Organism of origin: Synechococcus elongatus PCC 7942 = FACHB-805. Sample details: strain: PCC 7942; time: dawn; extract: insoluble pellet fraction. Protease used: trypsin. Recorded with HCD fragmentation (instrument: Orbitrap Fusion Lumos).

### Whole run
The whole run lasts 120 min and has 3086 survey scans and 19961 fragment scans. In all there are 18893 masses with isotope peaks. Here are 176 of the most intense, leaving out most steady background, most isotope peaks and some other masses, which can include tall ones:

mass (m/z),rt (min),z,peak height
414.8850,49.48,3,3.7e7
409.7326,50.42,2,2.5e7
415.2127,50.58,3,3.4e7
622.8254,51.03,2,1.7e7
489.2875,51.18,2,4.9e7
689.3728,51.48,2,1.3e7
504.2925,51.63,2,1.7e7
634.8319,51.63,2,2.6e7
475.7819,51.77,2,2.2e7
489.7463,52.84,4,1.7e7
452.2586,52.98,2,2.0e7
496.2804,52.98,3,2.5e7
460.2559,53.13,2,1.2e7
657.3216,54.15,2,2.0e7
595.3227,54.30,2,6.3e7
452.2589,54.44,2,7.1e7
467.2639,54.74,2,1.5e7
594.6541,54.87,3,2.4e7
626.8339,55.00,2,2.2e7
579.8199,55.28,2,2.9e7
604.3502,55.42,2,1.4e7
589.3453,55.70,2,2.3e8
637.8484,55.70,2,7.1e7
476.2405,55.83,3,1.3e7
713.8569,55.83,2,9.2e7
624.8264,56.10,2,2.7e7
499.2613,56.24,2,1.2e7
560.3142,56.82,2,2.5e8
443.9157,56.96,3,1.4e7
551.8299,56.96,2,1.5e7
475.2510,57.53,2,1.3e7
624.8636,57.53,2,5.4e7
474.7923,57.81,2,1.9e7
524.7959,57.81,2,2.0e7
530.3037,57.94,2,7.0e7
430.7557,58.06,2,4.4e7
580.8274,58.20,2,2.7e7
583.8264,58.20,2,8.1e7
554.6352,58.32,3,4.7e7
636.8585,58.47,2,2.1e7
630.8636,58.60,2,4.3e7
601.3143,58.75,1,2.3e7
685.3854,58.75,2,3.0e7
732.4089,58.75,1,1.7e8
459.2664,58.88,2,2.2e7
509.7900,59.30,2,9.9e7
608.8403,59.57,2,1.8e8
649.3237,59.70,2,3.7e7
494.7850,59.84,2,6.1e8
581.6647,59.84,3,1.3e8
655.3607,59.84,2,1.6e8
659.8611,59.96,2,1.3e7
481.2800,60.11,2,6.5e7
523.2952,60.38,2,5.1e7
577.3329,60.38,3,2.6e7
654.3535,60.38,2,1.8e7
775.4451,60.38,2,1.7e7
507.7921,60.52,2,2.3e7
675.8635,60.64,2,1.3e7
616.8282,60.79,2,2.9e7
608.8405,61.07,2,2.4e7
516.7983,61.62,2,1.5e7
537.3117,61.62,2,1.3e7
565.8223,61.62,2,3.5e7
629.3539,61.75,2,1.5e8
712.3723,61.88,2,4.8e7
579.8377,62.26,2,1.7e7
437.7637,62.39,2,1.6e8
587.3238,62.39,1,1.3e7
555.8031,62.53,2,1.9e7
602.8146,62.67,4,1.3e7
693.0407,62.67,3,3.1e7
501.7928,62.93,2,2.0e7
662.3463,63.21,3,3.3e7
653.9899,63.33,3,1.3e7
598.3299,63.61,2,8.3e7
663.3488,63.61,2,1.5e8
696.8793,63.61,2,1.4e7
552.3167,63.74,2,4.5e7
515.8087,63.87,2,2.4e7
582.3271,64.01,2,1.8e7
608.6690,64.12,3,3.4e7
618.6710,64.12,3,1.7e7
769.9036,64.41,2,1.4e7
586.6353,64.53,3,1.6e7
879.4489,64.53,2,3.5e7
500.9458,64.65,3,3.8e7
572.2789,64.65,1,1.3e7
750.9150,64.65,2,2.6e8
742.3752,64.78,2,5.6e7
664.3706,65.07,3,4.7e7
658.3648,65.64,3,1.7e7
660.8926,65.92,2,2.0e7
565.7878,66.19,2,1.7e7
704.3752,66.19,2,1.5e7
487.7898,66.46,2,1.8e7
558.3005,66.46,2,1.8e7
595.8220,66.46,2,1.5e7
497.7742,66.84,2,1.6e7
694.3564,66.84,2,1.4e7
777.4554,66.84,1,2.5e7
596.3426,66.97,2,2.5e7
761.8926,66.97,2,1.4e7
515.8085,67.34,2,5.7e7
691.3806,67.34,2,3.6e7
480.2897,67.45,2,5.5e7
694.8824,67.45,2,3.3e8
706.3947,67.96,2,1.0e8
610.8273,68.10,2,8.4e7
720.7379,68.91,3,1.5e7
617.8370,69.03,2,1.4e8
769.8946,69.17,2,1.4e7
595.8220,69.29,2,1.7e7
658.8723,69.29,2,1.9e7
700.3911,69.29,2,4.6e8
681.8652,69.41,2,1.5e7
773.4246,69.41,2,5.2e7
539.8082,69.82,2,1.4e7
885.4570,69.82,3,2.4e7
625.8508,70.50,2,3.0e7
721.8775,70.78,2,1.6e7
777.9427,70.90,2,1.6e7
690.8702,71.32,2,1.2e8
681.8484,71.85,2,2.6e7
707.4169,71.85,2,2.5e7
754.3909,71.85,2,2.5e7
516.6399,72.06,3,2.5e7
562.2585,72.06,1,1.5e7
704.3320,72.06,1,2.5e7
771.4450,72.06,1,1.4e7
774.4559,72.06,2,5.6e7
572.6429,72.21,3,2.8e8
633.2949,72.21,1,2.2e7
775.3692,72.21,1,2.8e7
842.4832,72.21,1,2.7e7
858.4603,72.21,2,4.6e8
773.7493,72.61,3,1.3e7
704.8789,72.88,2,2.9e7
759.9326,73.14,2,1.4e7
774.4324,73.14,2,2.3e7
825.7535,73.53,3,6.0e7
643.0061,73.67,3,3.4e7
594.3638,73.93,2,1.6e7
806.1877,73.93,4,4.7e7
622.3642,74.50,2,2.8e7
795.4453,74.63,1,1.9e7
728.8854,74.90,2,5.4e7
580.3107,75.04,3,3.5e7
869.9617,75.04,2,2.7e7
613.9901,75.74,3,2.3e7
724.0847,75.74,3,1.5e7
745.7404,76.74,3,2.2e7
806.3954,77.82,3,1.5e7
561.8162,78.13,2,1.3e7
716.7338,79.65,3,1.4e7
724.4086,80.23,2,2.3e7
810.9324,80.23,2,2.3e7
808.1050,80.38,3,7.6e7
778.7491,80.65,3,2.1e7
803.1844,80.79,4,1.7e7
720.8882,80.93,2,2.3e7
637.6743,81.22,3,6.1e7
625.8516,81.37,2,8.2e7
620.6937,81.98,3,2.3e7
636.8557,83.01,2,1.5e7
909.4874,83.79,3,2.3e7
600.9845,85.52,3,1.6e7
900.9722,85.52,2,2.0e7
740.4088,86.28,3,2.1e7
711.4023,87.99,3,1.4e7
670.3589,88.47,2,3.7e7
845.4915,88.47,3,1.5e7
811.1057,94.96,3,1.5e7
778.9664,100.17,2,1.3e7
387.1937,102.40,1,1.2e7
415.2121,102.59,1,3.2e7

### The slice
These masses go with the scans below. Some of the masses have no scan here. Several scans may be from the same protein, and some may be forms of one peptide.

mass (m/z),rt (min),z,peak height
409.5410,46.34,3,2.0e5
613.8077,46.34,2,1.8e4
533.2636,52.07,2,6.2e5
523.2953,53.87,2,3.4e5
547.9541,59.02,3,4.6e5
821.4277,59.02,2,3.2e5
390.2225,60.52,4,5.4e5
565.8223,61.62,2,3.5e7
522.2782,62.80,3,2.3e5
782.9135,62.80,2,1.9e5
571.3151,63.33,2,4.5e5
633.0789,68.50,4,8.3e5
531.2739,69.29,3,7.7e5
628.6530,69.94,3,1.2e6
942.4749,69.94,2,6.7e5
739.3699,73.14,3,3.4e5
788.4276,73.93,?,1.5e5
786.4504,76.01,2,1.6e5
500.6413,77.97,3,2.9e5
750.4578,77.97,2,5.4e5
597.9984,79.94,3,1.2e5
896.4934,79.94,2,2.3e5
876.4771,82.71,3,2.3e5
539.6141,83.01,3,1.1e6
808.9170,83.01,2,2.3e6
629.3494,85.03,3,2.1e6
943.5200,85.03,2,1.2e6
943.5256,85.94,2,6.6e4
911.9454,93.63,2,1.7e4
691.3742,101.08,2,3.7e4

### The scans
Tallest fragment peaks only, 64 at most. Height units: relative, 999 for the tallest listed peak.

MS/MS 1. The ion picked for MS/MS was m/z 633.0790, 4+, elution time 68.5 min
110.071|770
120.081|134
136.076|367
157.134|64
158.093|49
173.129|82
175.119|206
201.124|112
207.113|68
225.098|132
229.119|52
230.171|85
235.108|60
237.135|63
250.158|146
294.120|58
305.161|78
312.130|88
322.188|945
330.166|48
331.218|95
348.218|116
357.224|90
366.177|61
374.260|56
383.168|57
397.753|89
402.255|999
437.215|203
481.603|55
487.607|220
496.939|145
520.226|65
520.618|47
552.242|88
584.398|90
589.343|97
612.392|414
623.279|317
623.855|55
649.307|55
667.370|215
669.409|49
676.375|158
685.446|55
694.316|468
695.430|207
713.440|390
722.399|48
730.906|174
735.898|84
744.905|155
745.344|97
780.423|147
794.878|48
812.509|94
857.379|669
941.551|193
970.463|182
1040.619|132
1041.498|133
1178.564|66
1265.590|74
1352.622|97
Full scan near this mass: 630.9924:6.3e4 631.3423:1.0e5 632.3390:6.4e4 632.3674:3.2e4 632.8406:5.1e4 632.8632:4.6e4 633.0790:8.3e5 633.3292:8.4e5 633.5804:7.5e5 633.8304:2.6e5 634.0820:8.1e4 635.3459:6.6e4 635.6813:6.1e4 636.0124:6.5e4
Peptide: (tmt)-TAPLTVEVHSSHAIYAADDFR
Reliability: 99%
From: Creatininase (Synpcc7942_0665, Q31QH2)
Matched peaks:
ion	m/z
immonium H	110.071
immonium F	120.081
immonium Y	136.076
y1-NH3	158.093
internal-TV-CO	173.129
y1	175.119
internal-TV	201.124
internal-YA-CO	207.113
internal-HS	225.098
internal-VE	229.119
tag ion	230.171
internal-YA	235.108
internal-VH	237.135
internal-HSS-H2O	294.120
y2-NH3	305.161
internal-HSS	312.130
y2	322.188
internal-TVE	330.166
b1	331.218
internal-EVH	366.177
a2	374.260
internal-SSHA	383.168
b2	402.255
y3	437.215
b12³⁺	496.939
b13³⁺	520.618
y4	552.242
a4	584.398
b9²⁺	589.343
b4	612.392
y5	623.279
b10-H2O²⁺	623.855
b11-H2O²⁺	667.370
b11²⁺	676.375
a5	685.446
y6	694.316
b5-H2O	695.430
b5	713.440
b12-H2O²⁺	735.898
b12²⁺	744.905
y13²⁺	745.344
b13²⁺	780.423
y14²⁺	794.878
b6	812.509
y7	857.379
b7	941.551
y8	970.463
b8	1040.619
y9	1041.498
y10	1178.564
y11	1265.590
y12	1352.622

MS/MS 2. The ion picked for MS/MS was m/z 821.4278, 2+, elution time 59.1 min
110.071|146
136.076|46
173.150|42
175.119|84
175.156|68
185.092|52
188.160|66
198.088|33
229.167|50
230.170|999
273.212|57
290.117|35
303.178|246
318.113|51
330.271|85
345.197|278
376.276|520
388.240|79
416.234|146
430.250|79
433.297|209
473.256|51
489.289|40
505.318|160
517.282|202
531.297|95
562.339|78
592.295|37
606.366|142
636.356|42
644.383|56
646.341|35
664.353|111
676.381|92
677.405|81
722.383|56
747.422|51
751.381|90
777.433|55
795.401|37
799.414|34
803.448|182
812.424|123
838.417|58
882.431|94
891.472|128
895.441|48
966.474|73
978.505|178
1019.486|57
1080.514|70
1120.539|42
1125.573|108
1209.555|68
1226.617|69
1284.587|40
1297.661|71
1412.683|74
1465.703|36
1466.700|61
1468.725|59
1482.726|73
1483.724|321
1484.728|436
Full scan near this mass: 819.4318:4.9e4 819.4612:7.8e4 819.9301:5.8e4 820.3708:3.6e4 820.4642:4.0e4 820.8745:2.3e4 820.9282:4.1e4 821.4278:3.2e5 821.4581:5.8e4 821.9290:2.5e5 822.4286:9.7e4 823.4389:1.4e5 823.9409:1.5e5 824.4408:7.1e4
Peptide: (tmt)-DATFSSGANEGK(tmt)
Reliability: 99%
From: Probable porin major outer membrane protein (Synpcc7942_1607, Q9KHA8)
Matched peaks:
ion	m/z
tag ion	230.170
b1	345.197
y1	376.276
a2	388.240
b2	416.234
y2	433.297
a3	489.289
b3	517.282
y3	562.339
a4	636.356
b4-H2O	646.341
b4	664.353
y4	676.381
y5	747.422
b5	751.381
p-H2O²⁺	812.424
b6	838.417
y7	891.472
b7	895.441
b8	966.474
y8	978.505
b9	1080.514
y9	1125.573
b10	1209.555
y10	1226.617
y11	1297.661

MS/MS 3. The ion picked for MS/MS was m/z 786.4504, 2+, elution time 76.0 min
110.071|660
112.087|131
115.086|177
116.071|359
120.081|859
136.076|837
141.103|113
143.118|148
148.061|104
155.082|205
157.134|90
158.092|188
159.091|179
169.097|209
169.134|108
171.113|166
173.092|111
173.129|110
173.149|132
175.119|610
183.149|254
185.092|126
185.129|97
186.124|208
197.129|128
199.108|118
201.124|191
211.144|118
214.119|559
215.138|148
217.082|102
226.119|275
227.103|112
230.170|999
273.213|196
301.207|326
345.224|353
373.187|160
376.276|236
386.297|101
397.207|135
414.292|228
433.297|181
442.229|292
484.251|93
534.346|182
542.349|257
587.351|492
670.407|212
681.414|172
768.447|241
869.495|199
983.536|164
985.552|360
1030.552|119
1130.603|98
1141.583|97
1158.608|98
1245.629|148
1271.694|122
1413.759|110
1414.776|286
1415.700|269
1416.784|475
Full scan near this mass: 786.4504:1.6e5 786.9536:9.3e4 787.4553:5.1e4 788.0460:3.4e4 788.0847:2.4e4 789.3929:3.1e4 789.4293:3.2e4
Peptide: (tmt)-ALQQVTDLEGLR
Reliability: 99%
From: Nucleotide binding protein, PINc (Synpcc7942_2383, Q31KK6)
Matched peaks:
ion	m/z
immonium R-NH3	112.087
y1-NH3	158.092
y1	175.119
tag ion	230.170
a1	273.213
b1	301.207
y3	345.224
a2	386.297
b2	414.292
b3	542.349
y5	587.351
b4	670.407
b7	985.552
y9	1030.552
y10-NH3	1141.583
y10	1158.608
y11	1271.694

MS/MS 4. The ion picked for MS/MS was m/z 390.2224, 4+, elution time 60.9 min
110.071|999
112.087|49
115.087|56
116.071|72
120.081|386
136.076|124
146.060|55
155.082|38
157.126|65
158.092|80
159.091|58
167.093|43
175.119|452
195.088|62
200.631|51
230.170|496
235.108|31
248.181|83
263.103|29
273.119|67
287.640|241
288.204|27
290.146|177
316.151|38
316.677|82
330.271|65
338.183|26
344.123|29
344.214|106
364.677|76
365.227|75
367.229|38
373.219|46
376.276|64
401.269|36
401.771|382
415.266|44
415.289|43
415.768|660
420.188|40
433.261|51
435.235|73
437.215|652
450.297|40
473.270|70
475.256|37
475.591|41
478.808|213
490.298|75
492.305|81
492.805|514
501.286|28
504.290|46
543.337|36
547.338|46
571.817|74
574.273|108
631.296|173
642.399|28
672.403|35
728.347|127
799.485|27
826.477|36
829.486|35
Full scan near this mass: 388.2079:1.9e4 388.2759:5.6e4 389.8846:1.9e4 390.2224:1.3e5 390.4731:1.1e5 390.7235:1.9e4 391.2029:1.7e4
Peptide: (tmt)-WGK(tmt)PGHFDR
Reliability: 99%
From: Photosystem I P700 chlorophyll a apoprotein A1 (psaA, Q31LJ0)
Matched peaks:
ion	m/z
immonium H	110.071
immonium R-NH3	112.087
immonium F	120.081
internal-PG	155.082
y1-NH3	158.092
immonium W	159.091
internal-GH-CO	167.093
y1	175.119
internal-GH	195.088
tag ion	230.170
internal-FD-CO	235.108
internal-FD	263.103
y2-NH3	273.119
y4²⁺	287.640
y2	290.146
y5²⁺	316.151
y6²⁺	364.677
internal-GK(tmt)	415.289
b3²⁺	415.768
y3-NH3	420.188
y3	437.215
b2	473.270
b5²⁺	492.805
y8²⁺	571.817
y4	574.273
y5	631.296
y6	728.347

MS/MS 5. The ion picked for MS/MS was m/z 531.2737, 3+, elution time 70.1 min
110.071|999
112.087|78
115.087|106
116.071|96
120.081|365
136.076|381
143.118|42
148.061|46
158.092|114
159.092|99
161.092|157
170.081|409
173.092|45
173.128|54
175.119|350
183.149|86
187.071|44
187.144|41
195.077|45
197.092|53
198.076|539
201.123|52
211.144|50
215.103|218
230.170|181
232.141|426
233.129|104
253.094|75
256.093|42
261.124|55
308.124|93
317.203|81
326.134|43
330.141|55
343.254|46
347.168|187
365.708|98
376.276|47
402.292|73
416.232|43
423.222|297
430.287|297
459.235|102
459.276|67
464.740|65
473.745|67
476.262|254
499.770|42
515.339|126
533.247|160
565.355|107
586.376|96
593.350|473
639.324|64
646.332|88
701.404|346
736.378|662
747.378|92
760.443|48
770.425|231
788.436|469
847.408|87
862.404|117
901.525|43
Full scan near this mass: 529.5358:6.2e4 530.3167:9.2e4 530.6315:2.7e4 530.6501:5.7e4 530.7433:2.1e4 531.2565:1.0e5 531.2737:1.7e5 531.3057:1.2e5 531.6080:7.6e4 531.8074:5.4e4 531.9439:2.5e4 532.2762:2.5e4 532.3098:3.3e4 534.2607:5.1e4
Peptide: (tmt)-SLYHDTLWN(deam)GR
Reliability: 99%
From: Bile acid beta-glucosidase (Synpcc7942_0854, Q31PY5)
Matched peaks:
ion	m/z
immonium H	110.071
immonium R-NH3	112.087
immonium Y	136.076
y1-NH3	158.092
immonium W	159.092
y1	175.119
tag ion	230.170
y2	232.141
internal-HD	253.094
b1	317.203
y3-NH3	330.141
y3	347.168
b4²⁺	365.708
a2	402.292
b5²⁺	423.222
b2	430.287
b6-H2O²⁺	464.740
b6²⁺	473.745
y4	533.247
a3	565.355
b3	593.350
y5	646.332
y6	747.378
y7	862.404

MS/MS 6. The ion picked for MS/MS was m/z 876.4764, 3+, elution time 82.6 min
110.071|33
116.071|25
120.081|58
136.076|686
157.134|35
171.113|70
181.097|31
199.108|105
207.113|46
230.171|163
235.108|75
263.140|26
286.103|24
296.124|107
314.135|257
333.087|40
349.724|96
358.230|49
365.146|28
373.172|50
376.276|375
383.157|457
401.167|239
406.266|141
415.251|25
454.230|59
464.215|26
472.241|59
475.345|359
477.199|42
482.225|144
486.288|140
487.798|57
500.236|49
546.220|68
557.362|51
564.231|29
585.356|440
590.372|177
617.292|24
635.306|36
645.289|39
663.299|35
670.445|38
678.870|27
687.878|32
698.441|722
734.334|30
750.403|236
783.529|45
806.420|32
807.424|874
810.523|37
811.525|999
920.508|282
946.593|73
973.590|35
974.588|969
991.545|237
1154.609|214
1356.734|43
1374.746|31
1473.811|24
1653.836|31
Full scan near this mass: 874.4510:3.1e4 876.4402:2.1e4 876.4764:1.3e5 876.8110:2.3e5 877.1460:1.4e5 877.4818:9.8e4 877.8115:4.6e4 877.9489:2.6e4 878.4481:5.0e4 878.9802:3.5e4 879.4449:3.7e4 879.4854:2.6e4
Peptide: (tmt)-QGAVILYPTDSVYAIGC(cam)DVK(tmt)
Reliability: 99%
From: Translation factor SUA5 (Synpcc7942_2350, Q31KN9)
Matched peaks:
ion	m/z
immonium Y	136.076
internal-AV	171.113
internal-PT-H2O	181.097
internal-PT	199.108
internal-YA-CO	207.113
tag ion	230.171
internal-YA	235.108
internal-VY	263.140
internal-PTD-H2O	296.124
internal-PTD	314.135
internal-GC(cam)D	333.087
b1	358.230
y1	376.276
internal-PTDS	401.167
b2	415.251
y2	475.345
internal-YPTD	477.199
b3	486.288
internal-PTDSV	500.236
a4	557.362
b4	585.356
y3	590.372
internal-PTDSVY	663.299
a5	670.445
b5	698.441
y4	750.403
a6	783.529
y5	807.424
b6	811.525
y6	920.508
a7	946.593
b7	974.588
y7	991.545
y8	1154.609
b11-H2O	1356.734
b11	1374.746
b12	1473.811
y13	1653.836

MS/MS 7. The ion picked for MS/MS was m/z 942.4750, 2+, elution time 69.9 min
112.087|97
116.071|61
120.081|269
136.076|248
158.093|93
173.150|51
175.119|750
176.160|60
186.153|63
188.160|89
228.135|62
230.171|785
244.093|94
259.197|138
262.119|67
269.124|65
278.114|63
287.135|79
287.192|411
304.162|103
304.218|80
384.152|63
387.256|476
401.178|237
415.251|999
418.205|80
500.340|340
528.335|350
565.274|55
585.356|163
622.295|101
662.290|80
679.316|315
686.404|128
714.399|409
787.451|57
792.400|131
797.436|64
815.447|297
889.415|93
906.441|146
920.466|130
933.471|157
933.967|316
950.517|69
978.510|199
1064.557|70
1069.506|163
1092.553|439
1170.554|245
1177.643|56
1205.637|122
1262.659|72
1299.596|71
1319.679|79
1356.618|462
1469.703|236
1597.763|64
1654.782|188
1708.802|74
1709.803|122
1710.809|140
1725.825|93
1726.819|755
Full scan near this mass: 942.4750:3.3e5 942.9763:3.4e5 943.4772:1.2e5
Peptide: (tmt)-GQIGETYNIGGFNER
Reliability: 99%
From: dTDP-glucose 4,6-dehydratase (Synpcc7942_2100, Q31LD9)
Matched peaks:
ion	m/z
immonium R-NH3	112.087
immonium F	120.081
immonium Y	136.076
y1-NH3	158.093
y1	175.119
internal-NI	228.135
tag ion	230.171
internal-NE	244.093
a1	259.197
internal-FN	262.119
internal-YN	278.114
y2-NH3	287.135
b1	287.192
y2	304.162
a2	387.256
y3-NH3	401.178
b2	415.251
y3	418.205
a3	500.340
b3	528.335
y4	565.274
b4	585.356
y5	622.295
y6-NH3	662.290
y6	679.316
a5	686.404
b5	714.399
a6	787.451
y7	792.400
b6-H2O	797.436
b6	815.447
y8-NH3	889.415
y8	906.441
p-H2O²⁺	933.471
p-NH3²⁺	933.967
a7	950.517
b7	978.510
a8	1064.557
y9	1069.506
b8	1092.553
y10	1170.554
a9	1177.643
b9	1205.637
b10	1262.659
y11	1299.596
b11	1319.679
y12	1356.618
y13	1469.703
y14	1597.763

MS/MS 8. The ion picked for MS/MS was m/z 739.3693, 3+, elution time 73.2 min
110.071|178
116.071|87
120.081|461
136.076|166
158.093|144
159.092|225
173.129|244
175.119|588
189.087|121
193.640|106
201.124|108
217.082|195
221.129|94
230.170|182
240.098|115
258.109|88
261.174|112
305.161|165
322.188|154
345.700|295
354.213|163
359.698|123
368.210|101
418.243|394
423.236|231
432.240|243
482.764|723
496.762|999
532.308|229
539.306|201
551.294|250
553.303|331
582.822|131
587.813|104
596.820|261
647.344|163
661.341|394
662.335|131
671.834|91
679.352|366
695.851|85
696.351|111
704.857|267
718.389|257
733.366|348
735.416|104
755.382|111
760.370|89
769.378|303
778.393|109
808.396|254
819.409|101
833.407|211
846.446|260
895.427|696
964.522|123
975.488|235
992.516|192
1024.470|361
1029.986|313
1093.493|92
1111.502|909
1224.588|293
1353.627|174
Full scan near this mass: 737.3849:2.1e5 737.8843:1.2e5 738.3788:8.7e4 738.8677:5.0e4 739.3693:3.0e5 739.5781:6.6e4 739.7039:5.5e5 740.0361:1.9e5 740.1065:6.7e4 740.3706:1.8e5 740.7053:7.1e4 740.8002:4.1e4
Peptide: (tmt)-RYWQELSESEQQTFR
Reliability: 99%
From: dTDP-glucose 4,6-dehydratase (Synpcc7942_2100, Q31LD9)
Matched peaks:
ion	m/z
immonium F	120.081
immonium Y	136.076
y1-NH3	158.093
immonium W	159.092
internal-LS-CO	173.129
y1	175.119
internal-SE-CO	189.087
b1²⁺	193.640
internal-LS	201.124
internal-SE	217.082
tag ion	230.170
internal-QE-H2O	240.098
internal-QE	258.109
y2-NH3	305.161
y2	322.188
b3-NH3²⁺	359.698
b3²⁺	368.210
y3	423.236
b4²⁺	432.240
b5²⁺	496.762
b2-NH3	532.308
y4	551.294
b6²⁺	553.303
b7-H2O²⁺	587.813
b7²⁺	596.820
b8²⁺	661.341
y5	679.352
b9-H2O²⁺	695.851
b9-NH3²⁺	696.351
b9²⁺	704.857
b3-NH3	718.389
p-H2O³⁺	733.366
b3	735.416
b10-H2O²⁺	760.370
b10²⁺	769.378
y6	808.396
b11²⁺	833.407
b4-NH3	846.446
y7	895.427
a5	964.522
b5-NH3	975.488
b5	992.516
y8	1024.470
y9-H2O	1093.493
y9	1111.502
y10	1224.588
y11	1353.627

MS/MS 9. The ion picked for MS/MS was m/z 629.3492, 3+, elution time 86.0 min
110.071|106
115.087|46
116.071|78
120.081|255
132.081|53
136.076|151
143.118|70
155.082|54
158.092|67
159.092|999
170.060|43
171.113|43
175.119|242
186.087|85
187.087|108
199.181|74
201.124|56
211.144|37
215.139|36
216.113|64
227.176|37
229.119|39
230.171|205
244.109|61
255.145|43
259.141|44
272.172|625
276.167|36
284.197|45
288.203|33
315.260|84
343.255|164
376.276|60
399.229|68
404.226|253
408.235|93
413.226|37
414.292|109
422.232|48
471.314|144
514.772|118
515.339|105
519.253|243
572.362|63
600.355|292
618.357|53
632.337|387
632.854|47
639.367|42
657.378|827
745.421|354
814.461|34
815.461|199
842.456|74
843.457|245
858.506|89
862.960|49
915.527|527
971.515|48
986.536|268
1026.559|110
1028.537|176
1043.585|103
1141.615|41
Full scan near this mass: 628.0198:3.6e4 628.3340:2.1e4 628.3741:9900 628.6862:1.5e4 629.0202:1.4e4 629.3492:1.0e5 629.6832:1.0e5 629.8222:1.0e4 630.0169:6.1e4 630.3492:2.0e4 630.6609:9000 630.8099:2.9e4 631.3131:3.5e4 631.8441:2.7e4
Peptide: (tmt)-IAGEGWQGLLLDQTR
Reliability: 99%
From: Bile acid beta-glucosidase (Synpcc7942_0854, Q31PY5)
Matched peaks:
ion	m/z
internal-GL-CO	143.118
y1-NH3	158.092
immonium W	159.092
internal-GL	171.113
y1	175.119
internal-QG	186.087
internal-LL-CO	199.181
internal-LD-CO	201.124
internal-GW-CO	216.113
internal-LL	227.176
internal-LD	229.119
tag ion	230.171
internal-GW	244.109
y2-NH3	259.141
y2	276.167
internal-GLL	284.197
a1	315.260
b1	343.255
y3	404.226
b2	414.292
b3	471.314
y4	519.253
a4	572.362
b4	600.355
y5	632.337
b5-H2O	639.367
b5	657.378
y6	745.421
a6	815.461
b6	843.457
y7	858.506
y8	915.527
b7	971.515
y9-NH3	1026.559
b8	1028.537
y9	1043.585
b9	1141.615

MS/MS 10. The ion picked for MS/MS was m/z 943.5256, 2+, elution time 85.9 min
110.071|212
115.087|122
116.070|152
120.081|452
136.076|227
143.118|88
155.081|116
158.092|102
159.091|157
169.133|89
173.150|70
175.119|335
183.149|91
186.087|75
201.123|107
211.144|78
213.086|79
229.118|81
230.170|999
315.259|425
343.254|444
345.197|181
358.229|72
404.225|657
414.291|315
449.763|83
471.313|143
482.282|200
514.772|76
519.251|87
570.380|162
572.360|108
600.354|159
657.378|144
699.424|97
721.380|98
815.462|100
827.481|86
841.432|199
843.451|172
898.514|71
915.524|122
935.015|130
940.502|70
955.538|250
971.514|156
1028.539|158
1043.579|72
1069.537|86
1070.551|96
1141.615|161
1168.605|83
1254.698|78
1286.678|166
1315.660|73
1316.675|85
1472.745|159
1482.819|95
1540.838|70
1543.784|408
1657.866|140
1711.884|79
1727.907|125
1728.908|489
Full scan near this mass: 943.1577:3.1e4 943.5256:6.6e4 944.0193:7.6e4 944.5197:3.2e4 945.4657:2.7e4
The same neutral mass as scan 9, in a different charge state and at about the same time. The peaks in common include scan 9's b7, b8, b9, y1, y3, y4, y8 and y9.
Peptide: (tmt)-IAGEGWQGLLLDQTR
Reliability: 90%
From: Bile acid beta-glucosidase (Synpcc7942_0854, Q31PY5)
Matched peaks:
ion	m/z
y1-NH3	158.092
immonium W	159.091
y1	175.119
internal-QG	186.087
internal-LD-CO	201.123
internal-LD	229.118
tag ion	230.170
a1	315.259
b1	343.254
y3	404.225
b2	414.291
b3	471.313
y4	519.251
a4	572.360
b4	600.354
b5	657.378
a6	815.462
b6	843.451
y8	915.524
p-NH3²⁺	935.015
b7	971.514
b8	1028.539
y9	1043.579
b9	1141.615
b10	1254.698
y11	1286.678
y13	1472.745
b12	1482.819
y14	1543.784

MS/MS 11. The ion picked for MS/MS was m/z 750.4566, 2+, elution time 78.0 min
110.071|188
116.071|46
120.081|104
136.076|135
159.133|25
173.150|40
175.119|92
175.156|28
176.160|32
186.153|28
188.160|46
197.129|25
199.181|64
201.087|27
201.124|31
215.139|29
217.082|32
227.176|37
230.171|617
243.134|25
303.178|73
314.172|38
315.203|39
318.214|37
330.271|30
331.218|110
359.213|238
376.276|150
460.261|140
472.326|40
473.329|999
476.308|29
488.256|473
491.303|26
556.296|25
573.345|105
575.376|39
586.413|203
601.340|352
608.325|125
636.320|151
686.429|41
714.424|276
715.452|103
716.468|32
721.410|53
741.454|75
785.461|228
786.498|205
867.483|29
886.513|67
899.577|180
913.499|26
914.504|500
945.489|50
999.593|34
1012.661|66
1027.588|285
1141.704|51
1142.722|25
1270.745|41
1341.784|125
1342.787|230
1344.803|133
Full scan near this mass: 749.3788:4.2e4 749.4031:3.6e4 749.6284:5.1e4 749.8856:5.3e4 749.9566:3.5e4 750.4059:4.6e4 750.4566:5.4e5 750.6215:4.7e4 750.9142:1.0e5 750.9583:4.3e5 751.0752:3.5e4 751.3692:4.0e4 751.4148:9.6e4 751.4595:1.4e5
Peptide: (tmt)-EEILAELPK(tmt)
Reliability: 99%
From: Uncharacterized protein (Synpcc7942_0233, Q31RQ4)
Matched peaks:
ion	m/z
internal-IL-CO	199.181
internal-AE	201.087
internal-EI-CO	215.139
internal-IL	227.176
tag ion	230.171
internal-EI	243.134
internal-LAE	314.172
a1	331.218
b1	359.213
y1	376.276
a2	460.261
y2	473.329
b2	488.256
a3	573.345
y3	586.413
b3	601.340
a4	686.429
b4	714.424
y4	715.452
p-H2O²⁺	741.454
b5	785.461
y5	786.498
a6	886.513
y6	899.577
b6	914.504
a7	999.593
y7	1012.661
b7	1027.588
y8	1141.704
y8 M+1	1142.722

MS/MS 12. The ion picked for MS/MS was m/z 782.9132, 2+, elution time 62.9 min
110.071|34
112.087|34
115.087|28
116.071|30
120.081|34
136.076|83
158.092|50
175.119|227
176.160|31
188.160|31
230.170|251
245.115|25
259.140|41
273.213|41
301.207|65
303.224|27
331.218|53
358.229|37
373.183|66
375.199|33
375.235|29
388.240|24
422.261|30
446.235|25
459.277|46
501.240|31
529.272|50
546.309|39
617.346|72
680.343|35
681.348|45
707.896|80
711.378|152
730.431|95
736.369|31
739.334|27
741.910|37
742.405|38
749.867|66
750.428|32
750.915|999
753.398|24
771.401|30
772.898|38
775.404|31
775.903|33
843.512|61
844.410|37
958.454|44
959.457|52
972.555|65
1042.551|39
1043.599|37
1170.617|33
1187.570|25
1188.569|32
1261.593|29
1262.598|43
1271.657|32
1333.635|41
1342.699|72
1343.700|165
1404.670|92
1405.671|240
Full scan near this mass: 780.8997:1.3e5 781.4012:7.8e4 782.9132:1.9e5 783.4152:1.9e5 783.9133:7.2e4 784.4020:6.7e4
Peptide: (tmt)-TQSALLEAM(ox)AER
Reliability: 99%
From: MoxR protein-like (Synpcc7942_1879, Q31M10)
Matched peaks:
ion	m/z
immonium R-NH3	112.087
y1-NH3	158.092
y1	175.119
tag ion	230.170
a1	303.224
b1	331.218
y3	375.199
b2	459.277
y5-CH4SO	529.272
b3	546.309
b4	617.346
b5	730.431
p-CH4SO²⁺	750.915
y7-CH4SO	771.401
b6	843.512
b7	972.555
y10-CH4SO	1042.551
b8	1043.599
y11-CH4SO	1170.617

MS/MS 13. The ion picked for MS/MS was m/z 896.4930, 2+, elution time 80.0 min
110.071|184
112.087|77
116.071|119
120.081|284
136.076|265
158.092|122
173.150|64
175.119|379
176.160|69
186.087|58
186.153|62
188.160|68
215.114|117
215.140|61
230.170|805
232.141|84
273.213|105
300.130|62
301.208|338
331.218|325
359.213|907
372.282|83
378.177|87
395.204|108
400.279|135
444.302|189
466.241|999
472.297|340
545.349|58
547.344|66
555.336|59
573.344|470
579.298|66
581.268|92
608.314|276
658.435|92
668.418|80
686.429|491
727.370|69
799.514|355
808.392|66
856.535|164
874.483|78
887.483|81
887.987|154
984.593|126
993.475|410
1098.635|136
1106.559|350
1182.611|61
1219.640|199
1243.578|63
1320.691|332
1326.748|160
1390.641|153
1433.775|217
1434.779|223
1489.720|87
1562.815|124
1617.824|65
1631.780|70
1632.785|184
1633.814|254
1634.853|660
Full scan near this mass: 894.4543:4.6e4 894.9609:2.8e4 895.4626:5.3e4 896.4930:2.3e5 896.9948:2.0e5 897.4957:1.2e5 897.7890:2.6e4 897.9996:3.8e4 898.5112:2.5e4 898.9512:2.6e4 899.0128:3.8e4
Peptide: (tmt)-EITLLGQNIDAYGR
Reliability: 99%
From: tRNA-2-methylthio-N(6)-dimethylallyladenosine synthase (miaB, Q31KL5)
Matched peaks:
ion	m/z
immonium R-NH3	112.087
immonium Y	136.076
y1-NH3	158.092
y1	175.119
internal-GQ	186.087
y2-NH3	215.114
internal-IT	215.140
tag ion	230.170
y2	232.141
internal-GQN	300.130
a1	331.218
b1	359.213
y3-NH3	378.177
y3	395.204
a2	444.302
y4	466.241
b2	472.297
a3	545.349
b3-H2O	555.336
b3	573.344
y5	581.268
a4	658.435
b4-H2O	668.418
b4	686.429
b5	799.514
y7	808.392
b6	856.535
p-H2O²⁺	887.483
p-NH3²⁺	887.987
b7	984.593
y9	993.475
b8	1098.635
y10	1106.559
y11	1219.640
y12	1320.691
b10	1326.748
y13	1433.775
y13 M+1	1434.779

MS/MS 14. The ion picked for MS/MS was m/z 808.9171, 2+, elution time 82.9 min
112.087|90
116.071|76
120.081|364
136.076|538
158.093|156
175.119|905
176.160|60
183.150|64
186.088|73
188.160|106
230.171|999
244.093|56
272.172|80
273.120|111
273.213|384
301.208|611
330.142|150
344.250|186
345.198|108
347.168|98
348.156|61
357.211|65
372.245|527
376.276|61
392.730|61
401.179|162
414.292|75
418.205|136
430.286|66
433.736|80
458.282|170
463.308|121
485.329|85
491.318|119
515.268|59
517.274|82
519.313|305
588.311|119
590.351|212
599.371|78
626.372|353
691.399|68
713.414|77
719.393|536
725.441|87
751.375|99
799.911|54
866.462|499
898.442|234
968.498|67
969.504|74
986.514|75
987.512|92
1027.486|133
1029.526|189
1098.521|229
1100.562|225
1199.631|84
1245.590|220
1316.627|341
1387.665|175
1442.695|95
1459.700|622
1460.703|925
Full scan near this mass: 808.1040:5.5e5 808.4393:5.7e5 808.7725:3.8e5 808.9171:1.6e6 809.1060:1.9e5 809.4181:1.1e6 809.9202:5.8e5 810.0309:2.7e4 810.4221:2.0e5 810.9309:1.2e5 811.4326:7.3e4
Peptide: (tmt)-AAFAEFYAVAGDR
Reliability: 99%
From: Creatininase (Synpcc7942_0665, Q31QH2)
Matched peaks:
ion	m/z
immonium R-NH3	112.087
immonium F	120.081
immonium Y	136.076
y1-NH3	158.093
y1	175.119
tag ion	230.171
internal-AGD	244.093
y2-NH3	273.120
a1	273.213
b1	301.208
y3-NH3	330.142
a2	344.250
y3	347.168
internal-FAE	348.156
b2	372.245
y4-NH3	401.179
y4	418.205
a3	491.318
y5	517.274
b3	519.313
y6	588.311
b4	590.351
a5	691.399
b5	719.393
y7	751.375
p-H2O²⁺	799.911
b6	866.462
y8	898.442
y9	1027.486
b7	1029.526
y10	1098.521
b8	1100.562
b9	1199.631
y11	1245.590
y12	1316.627

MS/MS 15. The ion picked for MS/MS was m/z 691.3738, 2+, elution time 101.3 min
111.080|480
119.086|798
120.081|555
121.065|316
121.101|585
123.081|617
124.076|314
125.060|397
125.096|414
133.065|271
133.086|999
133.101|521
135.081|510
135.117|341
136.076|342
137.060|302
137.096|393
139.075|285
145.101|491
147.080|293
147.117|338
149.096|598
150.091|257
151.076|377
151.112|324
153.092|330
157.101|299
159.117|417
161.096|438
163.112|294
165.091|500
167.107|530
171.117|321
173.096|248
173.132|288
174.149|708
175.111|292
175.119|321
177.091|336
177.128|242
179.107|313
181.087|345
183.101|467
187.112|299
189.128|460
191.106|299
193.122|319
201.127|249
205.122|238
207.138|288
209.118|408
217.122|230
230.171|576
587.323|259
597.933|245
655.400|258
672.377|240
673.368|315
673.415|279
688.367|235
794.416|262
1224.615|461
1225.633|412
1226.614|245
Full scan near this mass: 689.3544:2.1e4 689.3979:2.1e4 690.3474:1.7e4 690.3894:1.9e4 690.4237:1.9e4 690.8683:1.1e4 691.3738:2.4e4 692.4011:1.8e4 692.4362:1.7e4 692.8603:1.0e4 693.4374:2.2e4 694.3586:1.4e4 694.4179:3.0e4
Peptide: none found

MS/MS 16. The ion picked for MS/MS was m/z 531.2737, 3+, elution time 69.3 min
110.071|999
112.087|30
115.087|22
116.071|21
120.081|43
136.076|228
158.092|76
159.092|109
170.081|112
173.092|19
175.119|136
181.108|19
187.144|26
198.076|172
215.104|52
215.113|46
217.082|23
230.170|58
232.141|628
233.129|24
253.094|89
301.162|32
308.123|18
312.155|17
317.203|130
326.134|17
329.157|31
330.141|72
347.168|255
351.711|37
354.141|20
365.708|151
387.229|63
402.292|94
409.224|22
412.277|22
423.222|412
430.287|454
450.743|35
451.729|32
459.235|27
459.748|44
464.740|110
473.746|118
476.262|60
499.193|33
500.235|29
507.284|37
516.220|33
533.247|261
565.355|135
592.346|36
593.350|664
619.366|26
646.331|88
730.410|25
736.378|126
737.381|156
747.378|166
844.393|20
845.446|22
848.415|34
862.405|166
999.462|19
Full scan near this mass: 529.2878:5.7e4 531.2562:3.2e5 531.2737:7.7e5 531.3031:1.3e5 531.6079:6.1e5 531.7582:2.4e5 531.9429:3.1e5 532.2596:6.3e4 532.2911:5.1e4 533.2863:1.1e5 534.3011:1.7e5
Same precursor as scan 5. The peaks in common include scan 5's b6²⁺, y1, y2, y3, y4, y5, y6 and y7.
Peptide: (tmt)-SLYHDTLWN(deam)GR
Reliability: 99%
From: Bile acid beta-glucosidase (Synpcc7942_0854, Q31PY5)
Matched peaks:
ion	m/z
immonium H	110.071
immonium R-NH3	112.087
immonium Y	136.076
y1-NH3	158.092
immonium W	159.092
y1	175.119
y2-NH3	215.113
internal-DT	217.082
tag ion	230.170
y2	232.141
internal-HD	253.094
b1	317.203
y3-H2O	329.157
y3-NH3	330.141
y3	347.168
internal-HDT	354.141
b4²⁺	365.708
a2	402.292
b2-H2O	412.277
b5²⁺	423.222
b2	430.287
b6-H2O²⁺	464.740
b6²⁺	473.746
y8²⁺	500.235
y4-NH3	516.220
y4	533.247
a3	565.355
b3	593.350
y5	646.331
b4	730.410
y6	747.378
y7-H2O	844.393
y7	862.405
y8	999.462

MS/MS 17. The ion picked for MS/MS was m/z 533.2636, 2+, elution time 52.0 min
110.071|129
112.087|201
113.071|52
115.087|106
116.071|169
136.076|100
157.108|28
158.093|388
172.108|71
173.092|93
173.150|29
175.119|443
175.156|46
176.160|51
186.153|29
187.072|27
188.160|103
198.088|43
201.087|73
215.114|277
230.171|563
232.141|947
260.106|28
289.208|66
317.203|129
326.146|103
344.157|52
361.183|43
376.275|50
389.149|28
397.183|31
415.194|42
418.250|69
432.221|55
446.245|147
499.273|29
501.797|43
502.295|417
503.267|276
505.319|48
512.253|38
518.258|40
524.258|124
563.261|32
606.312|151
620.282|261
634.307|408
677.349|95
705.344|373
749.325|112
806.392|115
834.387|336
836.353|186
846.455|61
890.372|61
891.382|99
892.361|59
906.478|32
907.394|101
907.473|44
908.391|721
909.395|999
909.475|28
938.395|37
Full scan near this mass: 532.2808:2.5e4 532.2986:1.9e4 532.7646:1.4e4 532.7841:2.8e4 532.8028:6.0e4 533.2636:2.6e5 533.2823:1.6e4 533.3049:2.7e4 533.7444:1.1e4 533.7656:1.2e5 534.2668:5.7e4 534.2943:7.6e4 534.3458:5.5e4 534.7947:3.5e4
Peptide: (tmt)-SEGMAEGR
Reliability: 99%
From: Ribosomal silencing factor RsfS (rsfS, Q31RX3)
Matched peaks:
ion	m/z
immonium R-NH3	112.087
y1-H2O	157.108
y1-NH3	158.093
internal-AE-CO	173.092
y1	175.119
internal-EG	187.072
internal-AE	201.087
y2-NH3	215.114
tag ion	230.171
y2	232.141
internal-GMA	260.106
a1	289.208
b1	317.203
y3-NH3	344.157
y3	361.183
internal-EGMA	389.149
y4-NH3	415.194
a2	418.250
y4	432.221
b2	446.245
b3	503.267
p-H2O²⁺	524.258
y5	563.261
a4	606.312
y6	620.282
b4	634.307
a5	677.349
b5	705.344
y7	749.325
a6	806.392
b6	834.387

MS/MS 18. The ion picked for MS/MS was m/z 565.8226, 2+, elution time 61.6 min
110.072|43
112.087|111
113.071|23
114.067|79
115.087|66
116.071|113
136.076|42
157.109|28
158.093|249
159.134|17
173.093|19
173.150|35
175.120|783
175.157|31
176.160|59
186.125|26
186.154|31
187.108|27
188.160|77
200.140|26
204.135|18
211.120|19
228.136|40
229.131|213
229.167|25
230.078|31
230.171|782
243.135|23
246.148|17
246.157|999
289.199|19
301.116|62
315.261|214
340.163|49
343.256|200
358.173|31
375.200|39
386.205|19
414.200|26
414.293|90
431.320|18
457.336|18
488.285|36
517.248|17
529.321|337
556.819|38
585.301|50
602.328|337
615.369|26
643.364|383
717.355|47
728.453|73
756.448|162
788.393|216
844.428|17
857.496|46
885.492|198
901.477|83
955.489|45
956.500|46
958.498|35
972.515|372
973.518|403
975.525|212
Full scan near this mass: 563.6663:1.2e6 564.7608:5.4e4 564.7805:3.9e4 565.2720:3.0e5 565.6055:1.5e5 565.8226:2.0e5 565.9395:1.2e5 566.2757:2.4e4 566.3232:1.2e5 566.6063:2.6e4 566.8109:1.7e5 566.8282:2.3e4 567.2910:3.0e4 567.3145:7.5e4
Peptide: (tmt)-IADNLEAR
Reliability: 99%
From: Large-conductance mechanosensitive channel (mscL, Q31LP8)
Matched peaks:
ion	m/z
immonium R-NH3	112.087
y1-H2O	157.109
y1-NH3	158.093
y1	175.120
internal-NL-CO	200.140
internal-NL	228.136
y2-NH3	229.131
internal-DN	230.078
tag ion	230.171
internal-LE	243.135
y2	246.157
internal-ADN	301.116
a1	315.261
b1	343.256
y3-NH3	358.173
y3	375.200
internal-ADNL	414.200
b2	414.293
y4	488.285
b3	529.321
p-H2O²⁺	556.819
y5-NH3	585.301
y5	602.328
a4	615.369
b4	643.364
y6	717.355
a5	728.453
b5	756.448
y7	788.393
a6	857.496
b6	885.492

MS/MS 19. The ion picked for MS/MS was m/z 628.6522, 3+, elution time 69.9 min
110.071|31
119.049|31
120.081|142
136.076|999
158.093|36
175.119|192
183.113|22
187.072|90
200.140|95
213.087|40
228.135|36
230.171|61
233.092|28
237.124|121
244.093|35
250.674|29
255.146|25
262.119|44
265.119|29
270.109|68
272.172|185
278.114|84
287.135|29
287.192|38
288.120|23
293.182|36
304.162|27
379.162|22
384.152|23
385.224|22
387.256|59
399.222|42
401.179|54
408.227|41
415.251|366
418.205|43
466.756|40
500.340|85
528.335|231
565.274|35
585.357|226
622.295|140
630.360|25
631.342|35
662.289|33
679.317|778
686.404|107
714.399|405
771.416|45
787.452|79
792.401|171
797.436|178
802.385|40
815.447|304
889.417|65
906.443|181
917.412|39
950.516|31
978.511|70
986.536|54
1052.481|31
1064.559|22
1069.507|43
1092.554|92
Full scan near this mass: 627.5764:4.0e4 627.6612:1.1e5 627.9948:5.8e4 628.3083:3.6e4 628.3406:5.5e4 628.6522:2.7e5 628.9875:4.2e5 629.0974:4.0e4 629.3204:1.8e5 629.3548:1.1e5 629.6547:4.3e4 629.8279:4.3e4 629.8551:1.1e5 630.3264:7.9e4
Same neutral mass as scan 7, in a different charge state and at about the same time. Shared peaks include scan 7's y2, y3, y4, y5, y6, y7, y8 and y9.
Peptide: (tmt)-GQIGETYNIGGFNER
Reliability: 99%
From: dTDP-glucose 4,6-dehydratase (Synpcc7942_2100, Q31LD9)
Matched peaks:
ion	m/z
immonium F	120.081
immonium Y	136.076
y1-NH3	158.093
y1	175.119
internal-GE	187.072
internal-NI-CO	200.140
internal-NI	228.135
tag ion	230.171
internal-TY-CO	237.124
internal-NE	244.093
internal-FN	262.119
internal-TY	265.119
internal-GET-H2O	270.109
internal-YN	278.114
y2-NH3	287.135
b1	287.192
internal-GET	288.120
y2	304.162
internal-TYN	379.162
a2	387.256
y3-NH3	401.179
b2	415.251
y3	418.205
a3	500.340
b3	528.335
y4	565.274
b4	585.357
y5	622.295
y6-NH3	662.289
y6	679.317
a5	686.404
b5	714.399
a6	787.452
y7	792.401
b6-H2O	797.436
b6	815.447
y8-NH3	889.417
y8	906.443
a7	950.516
b7	978.511
y9-NH3	1052.481
a8	1064.559
y9	1069.507
b8	1092.554

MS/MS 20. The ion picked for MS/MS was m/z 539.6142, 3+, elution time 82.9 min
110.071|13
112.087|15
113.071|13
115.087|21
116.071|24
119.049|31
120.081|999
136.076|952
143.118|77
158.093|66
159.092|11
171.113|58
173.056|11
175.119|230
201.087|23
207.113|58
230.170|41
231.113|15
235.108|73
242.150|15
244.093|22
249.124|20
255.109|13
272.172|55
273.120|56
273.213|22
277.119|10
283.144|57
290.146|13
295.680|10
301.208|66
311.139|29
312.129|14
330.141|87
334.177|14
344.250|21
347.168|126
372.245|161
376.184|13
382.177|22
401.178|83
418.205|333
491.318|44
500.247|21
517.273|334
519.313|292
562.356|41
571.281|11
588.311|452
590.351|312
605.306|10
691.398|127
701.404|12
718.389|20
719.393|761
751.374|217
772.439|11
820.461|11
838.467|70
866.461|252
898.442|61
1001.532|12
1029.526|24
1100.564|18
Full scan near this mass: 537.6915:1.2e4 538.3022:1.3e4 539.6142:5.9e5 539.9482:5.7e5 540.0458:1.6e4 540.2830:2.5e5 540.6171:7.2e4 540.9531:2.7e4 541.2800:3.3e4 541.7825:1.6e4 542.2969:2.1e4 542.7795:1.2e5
Same neutral mass as scan 14, at another charge and at about the same time. The peaks in common include that scan's b8, y1, y3, y4, y5, y6, y7 and y8.
Peptide: (tmt)-AAFAEFYAVAGDR
Reliability: 99%
From: Creatininase (Synpcc7942_0665, Q31QH2)
Matched peaks:
ion	m/z
immonium R-NH3	112.087
immonium F	120.081
immonium Y	136.076
internal-AV-CO	143.118
y1-NH3	158.093
internal-AV	171.113
internal-GD	173.056
y1	175.119
internal-AE	201.087
internal-YA-CO	207.113
tag ion	230.170
internal-YA	235.108
internal-AVA	242.150
internal-AGD	244.093
internal-EF-CO	249.124
y2-NH3	273.120
a1	273.213
internal-EF	277.119
internal-FY-CO	283.144
y2	290.146
b1	301.208
internal-FY	311.139
y3-NH3	330.141
internal-YAV	334.177
a2	344.250
y3	347.168
b2	372.245
internal-FYA	382.177
y4-NH3	401.178
y4	418.205
a3	491.318
y5-NH3	500.247
y5	517.273
b3	519.313
a4	562.356
y6-NH3	571.281
y6	588.311
b4	590.351
a5	691.398
b5	719.393
y7	751.374
a6	838.467
b6	866.461
y8	898.442
a7	1001.532
b7	1029.526
b8	1100.564

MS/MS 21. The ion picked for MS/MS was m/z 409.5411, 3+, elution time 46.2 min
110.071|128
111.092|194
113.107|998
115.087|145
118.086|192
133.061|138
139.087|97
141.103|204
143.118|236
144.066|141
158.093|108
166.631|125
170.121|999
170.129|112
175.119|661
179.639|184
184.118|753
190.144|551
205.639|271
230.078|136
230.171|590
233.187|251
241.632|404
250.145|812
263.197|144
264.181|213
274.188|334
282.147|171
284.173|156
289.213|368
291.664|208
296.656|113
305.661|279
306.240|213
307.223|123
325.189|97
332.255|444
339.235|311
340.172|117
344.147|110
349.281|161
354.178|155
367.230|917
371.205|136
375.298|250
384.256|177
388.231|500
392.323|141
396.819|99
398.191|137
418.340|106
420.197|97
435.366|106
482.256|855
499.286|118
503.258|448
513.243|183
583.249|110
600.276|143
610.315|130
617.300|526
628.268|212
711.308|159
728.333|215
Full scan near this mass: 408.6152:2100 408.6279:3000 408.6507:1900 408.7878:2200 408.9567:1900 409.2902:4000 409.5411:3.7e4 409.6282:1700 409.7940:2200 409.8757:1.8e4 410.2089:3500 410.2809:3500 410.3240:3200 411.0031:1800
Peptide: (tmt)-HDQNDNVR
Reliability: 99%
From: Armadillo:PBS lyase HEAT-like repeat (Synpcc7942_1752, Q31MD7)
Matched peaks:
ion	m/z
immonium H	110.071
y1-NH3	158.093
y1	175.119
b1²⁺	184.118
internal-ND	230.078
tag ion	230.171
b2²⁺	241.632
y2	274.188
b3-H2O²⁺	296.656
b3²⁺	305.661
a1	339.235
b1	367.230
y3-NH3	371.205
y3	388.231
b5²⁺	420.197
b2	482.256
y4	503.258
y5-NH3	600.276
b3	610.315
y5	617.300
y6-NH3	728.333

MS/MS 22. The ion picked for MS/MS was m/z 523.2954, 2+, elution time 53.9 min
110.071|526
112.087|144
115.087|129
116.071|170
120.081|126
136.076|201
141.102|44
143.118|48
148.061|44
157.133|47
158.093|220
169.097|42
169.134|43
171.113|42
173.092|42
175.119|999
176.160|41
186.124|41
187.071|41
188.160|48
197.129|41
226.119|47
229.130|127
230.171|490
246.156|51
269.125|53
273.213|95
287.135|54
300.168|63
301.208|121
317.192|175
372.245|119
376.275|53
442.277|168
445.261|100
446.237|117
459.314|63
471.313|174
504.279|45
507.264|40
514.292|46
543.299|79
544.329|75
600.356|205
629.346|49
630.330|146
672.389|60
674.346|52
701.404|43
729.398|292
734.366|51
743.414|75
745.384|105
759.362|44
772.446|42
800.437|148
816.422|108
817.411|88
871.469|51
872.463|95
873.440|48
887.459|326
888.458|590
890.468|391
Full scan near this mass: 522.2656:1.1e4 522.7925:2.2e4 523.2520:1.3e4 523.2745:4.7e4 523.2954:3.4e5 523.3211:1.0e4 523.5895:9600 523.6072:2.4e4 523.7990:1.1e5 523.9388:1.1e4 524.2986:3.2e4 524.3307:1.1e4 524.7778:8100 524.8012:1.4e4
Peptide: (tmt)-AAVEEAAR
Reliability: 99%
From: ATPase (Synpcc7942_0082, Q31S55)
Matched peaks:
ion	m/z
immonium R-NH3	112.087
y1-NH3	158.093
y1	175.119
y2-NH3	229.130
tag ion	230.171
y2	246.156
a1	273.213
y3-NH3	300.168
b1	301.208
y3	317.192
b2	372.245
y4	446.237
b3	471.313
p-H2O²⁺	514.292
b4	600.356
y6	674.346
a5	701.404
b5	729.398
y7	745.384
a6	772.446
b6	800.437
b7	871.469

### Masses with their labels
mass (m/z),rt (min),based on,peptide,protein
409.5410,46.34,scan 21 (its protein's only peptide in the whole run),(tmt)-HDQNDNVR,Armadillo:PBS lyase HEAT-like repeat (Q31MD7) (rests on one peptide)
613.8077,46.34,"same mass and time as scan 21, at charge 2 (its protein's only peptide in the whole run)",(tmt)-HDQNDNVR,Armadillo:PBS lyase HEAT-like repeat (Q31MD7) (rests on one peptide)
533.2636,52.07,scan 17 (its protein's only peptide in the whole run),(tmt)-SEGMAEGR,rsfS (rests on one peptide)
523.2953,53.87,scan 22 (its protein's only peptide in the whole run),(tmt)-AAVEEAAR,ATPase (Q31S55) (rests on one peptide)
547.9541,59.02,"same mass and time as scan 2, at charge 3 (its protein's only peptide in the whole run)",(tmt)-DATFSSGANEGK(tmt),Probable porin major outer membrane protein (Q9KHA8) (rests on one peptide)
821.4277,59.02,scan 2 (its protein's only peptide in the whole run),(tmt)-DATFSSGANEGK(tmt),Probable porin major outer membrane protein (Q9KHA8) (rests on one peptide)
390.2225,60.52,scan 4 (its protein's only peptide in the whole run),(tmt)-WGK(tmt)PGHFDR,psaA (rests on one peptide)
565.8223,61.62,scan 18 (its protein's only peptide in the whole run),(tmt)-IADNLEAR,mscL (rests on one peptide)
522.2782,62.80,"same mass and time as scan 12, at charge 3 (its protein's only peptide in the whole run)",(tmt)-TQSALLEAM(ox)AER,MoxR protein-like (Q31M10) (rests on one peptide)
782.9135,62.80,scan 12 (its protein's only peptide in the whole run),(tmt)-TQSALLEAM(ox)AER,MoxR protein-like (Q31M10) (rests on one peptide)
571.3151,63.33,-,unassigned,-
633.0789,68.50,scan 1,(tmt)-TAPLTVEVHSSHAIYAADDFR,Creatininase (Q31QH2)
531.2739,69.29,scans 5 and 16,(tmt)-SLYHDTLWN(deam)GR,Bile acid beta-glucosidase (Q31PY5)
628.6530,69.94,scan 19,(tmt)-GQIGETYNIGGFNER,"dTDP-glucose 4,6-dehydratase (Q31LD9)"
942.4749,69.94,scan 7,(tmt)-GQIGETYNIGGFNER,"dTDP-glucose 4,6-dehydratase (Q31LD9)"
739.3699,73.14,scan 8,(tmt)-RYWQELSESEQQTFR,"dTDP-glucose 4,6-dehydratase (Q31LD9)"
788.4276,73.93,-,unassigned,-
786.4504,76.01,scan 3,(tmt)-ALQQVTDLEGLR,"Nucleotide binding protein, PINc (Q31KK6)"
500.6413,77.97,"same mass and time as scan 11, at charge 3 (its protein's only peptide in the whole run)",(tmt)-EEILAELPK(tmt),Uncharacterized protein (Q31RQ4) (rests on one peptide)
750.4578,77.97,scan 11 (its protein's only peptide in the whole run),(tmt)-EEILAELPK(tmt),Uncharacterized protein (Q31RQ4) (rests on one peptide)
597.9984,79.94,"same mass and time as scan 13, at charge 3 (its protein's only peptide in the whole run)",(tmt)-EITLLGQNIDAYGR,miaB (rests on one peptide)
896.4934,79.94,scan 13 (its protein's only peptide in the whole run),(tmt)-EITLLGQNIDAYGR,miaB (rests on one peptide)
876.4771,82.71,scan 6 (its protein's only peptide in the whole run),(tmt)-QGAVILYPTDSVYAIGC(cam)DVK(tmt),Translation factor SUA5 (Q31KN9) (rests on one peptide)
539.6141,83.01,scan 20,(tmt)-AAFAEFYAVAGDR,Creatininase (Q31QH2)
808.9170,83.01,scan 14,(tmt)-AAFAEFYAVAGDR,Creatininase (Q31QH2)
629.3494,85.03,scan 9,(tmt)-IAGEGWQGLLLDQTR,Bile acid beta-glucosidase (Q31PY5)
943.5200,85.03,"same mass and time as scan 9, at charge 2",(tmt)-IAGEGWQGLLLDQTR,Bile acid beta-glucosidase (Q31PY5)
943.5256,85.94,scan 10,(tmt)-IAGEGWQGLLLDQTR,Bile acid beta-glucosidase (Q31PY5)
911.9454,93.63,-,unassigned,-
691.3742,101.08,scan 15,unassigned,-

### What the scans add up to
- Scans 1, 14 and 20: 2 peptides of Creatininase (Synpcc7942_0665, Q31QH2). These scans cover residues 119-131 and 186-206 of its 248 residues.
- Scans 5, 9, 10 and 16: 2 peptides of Bile acid beta-glucosidase (Synpcc7942_0854, Q31PY5). These scans cover residues 221-235 and 627-637 of its 798 residues.
- Scans 7, 8 and 19: 2 peptides of dTDP-glucose 4,6-dehydratase (Synpcc7942_2100, Q31LD9). These scans cover residues 114-128 and 242-256 of its 357 residues.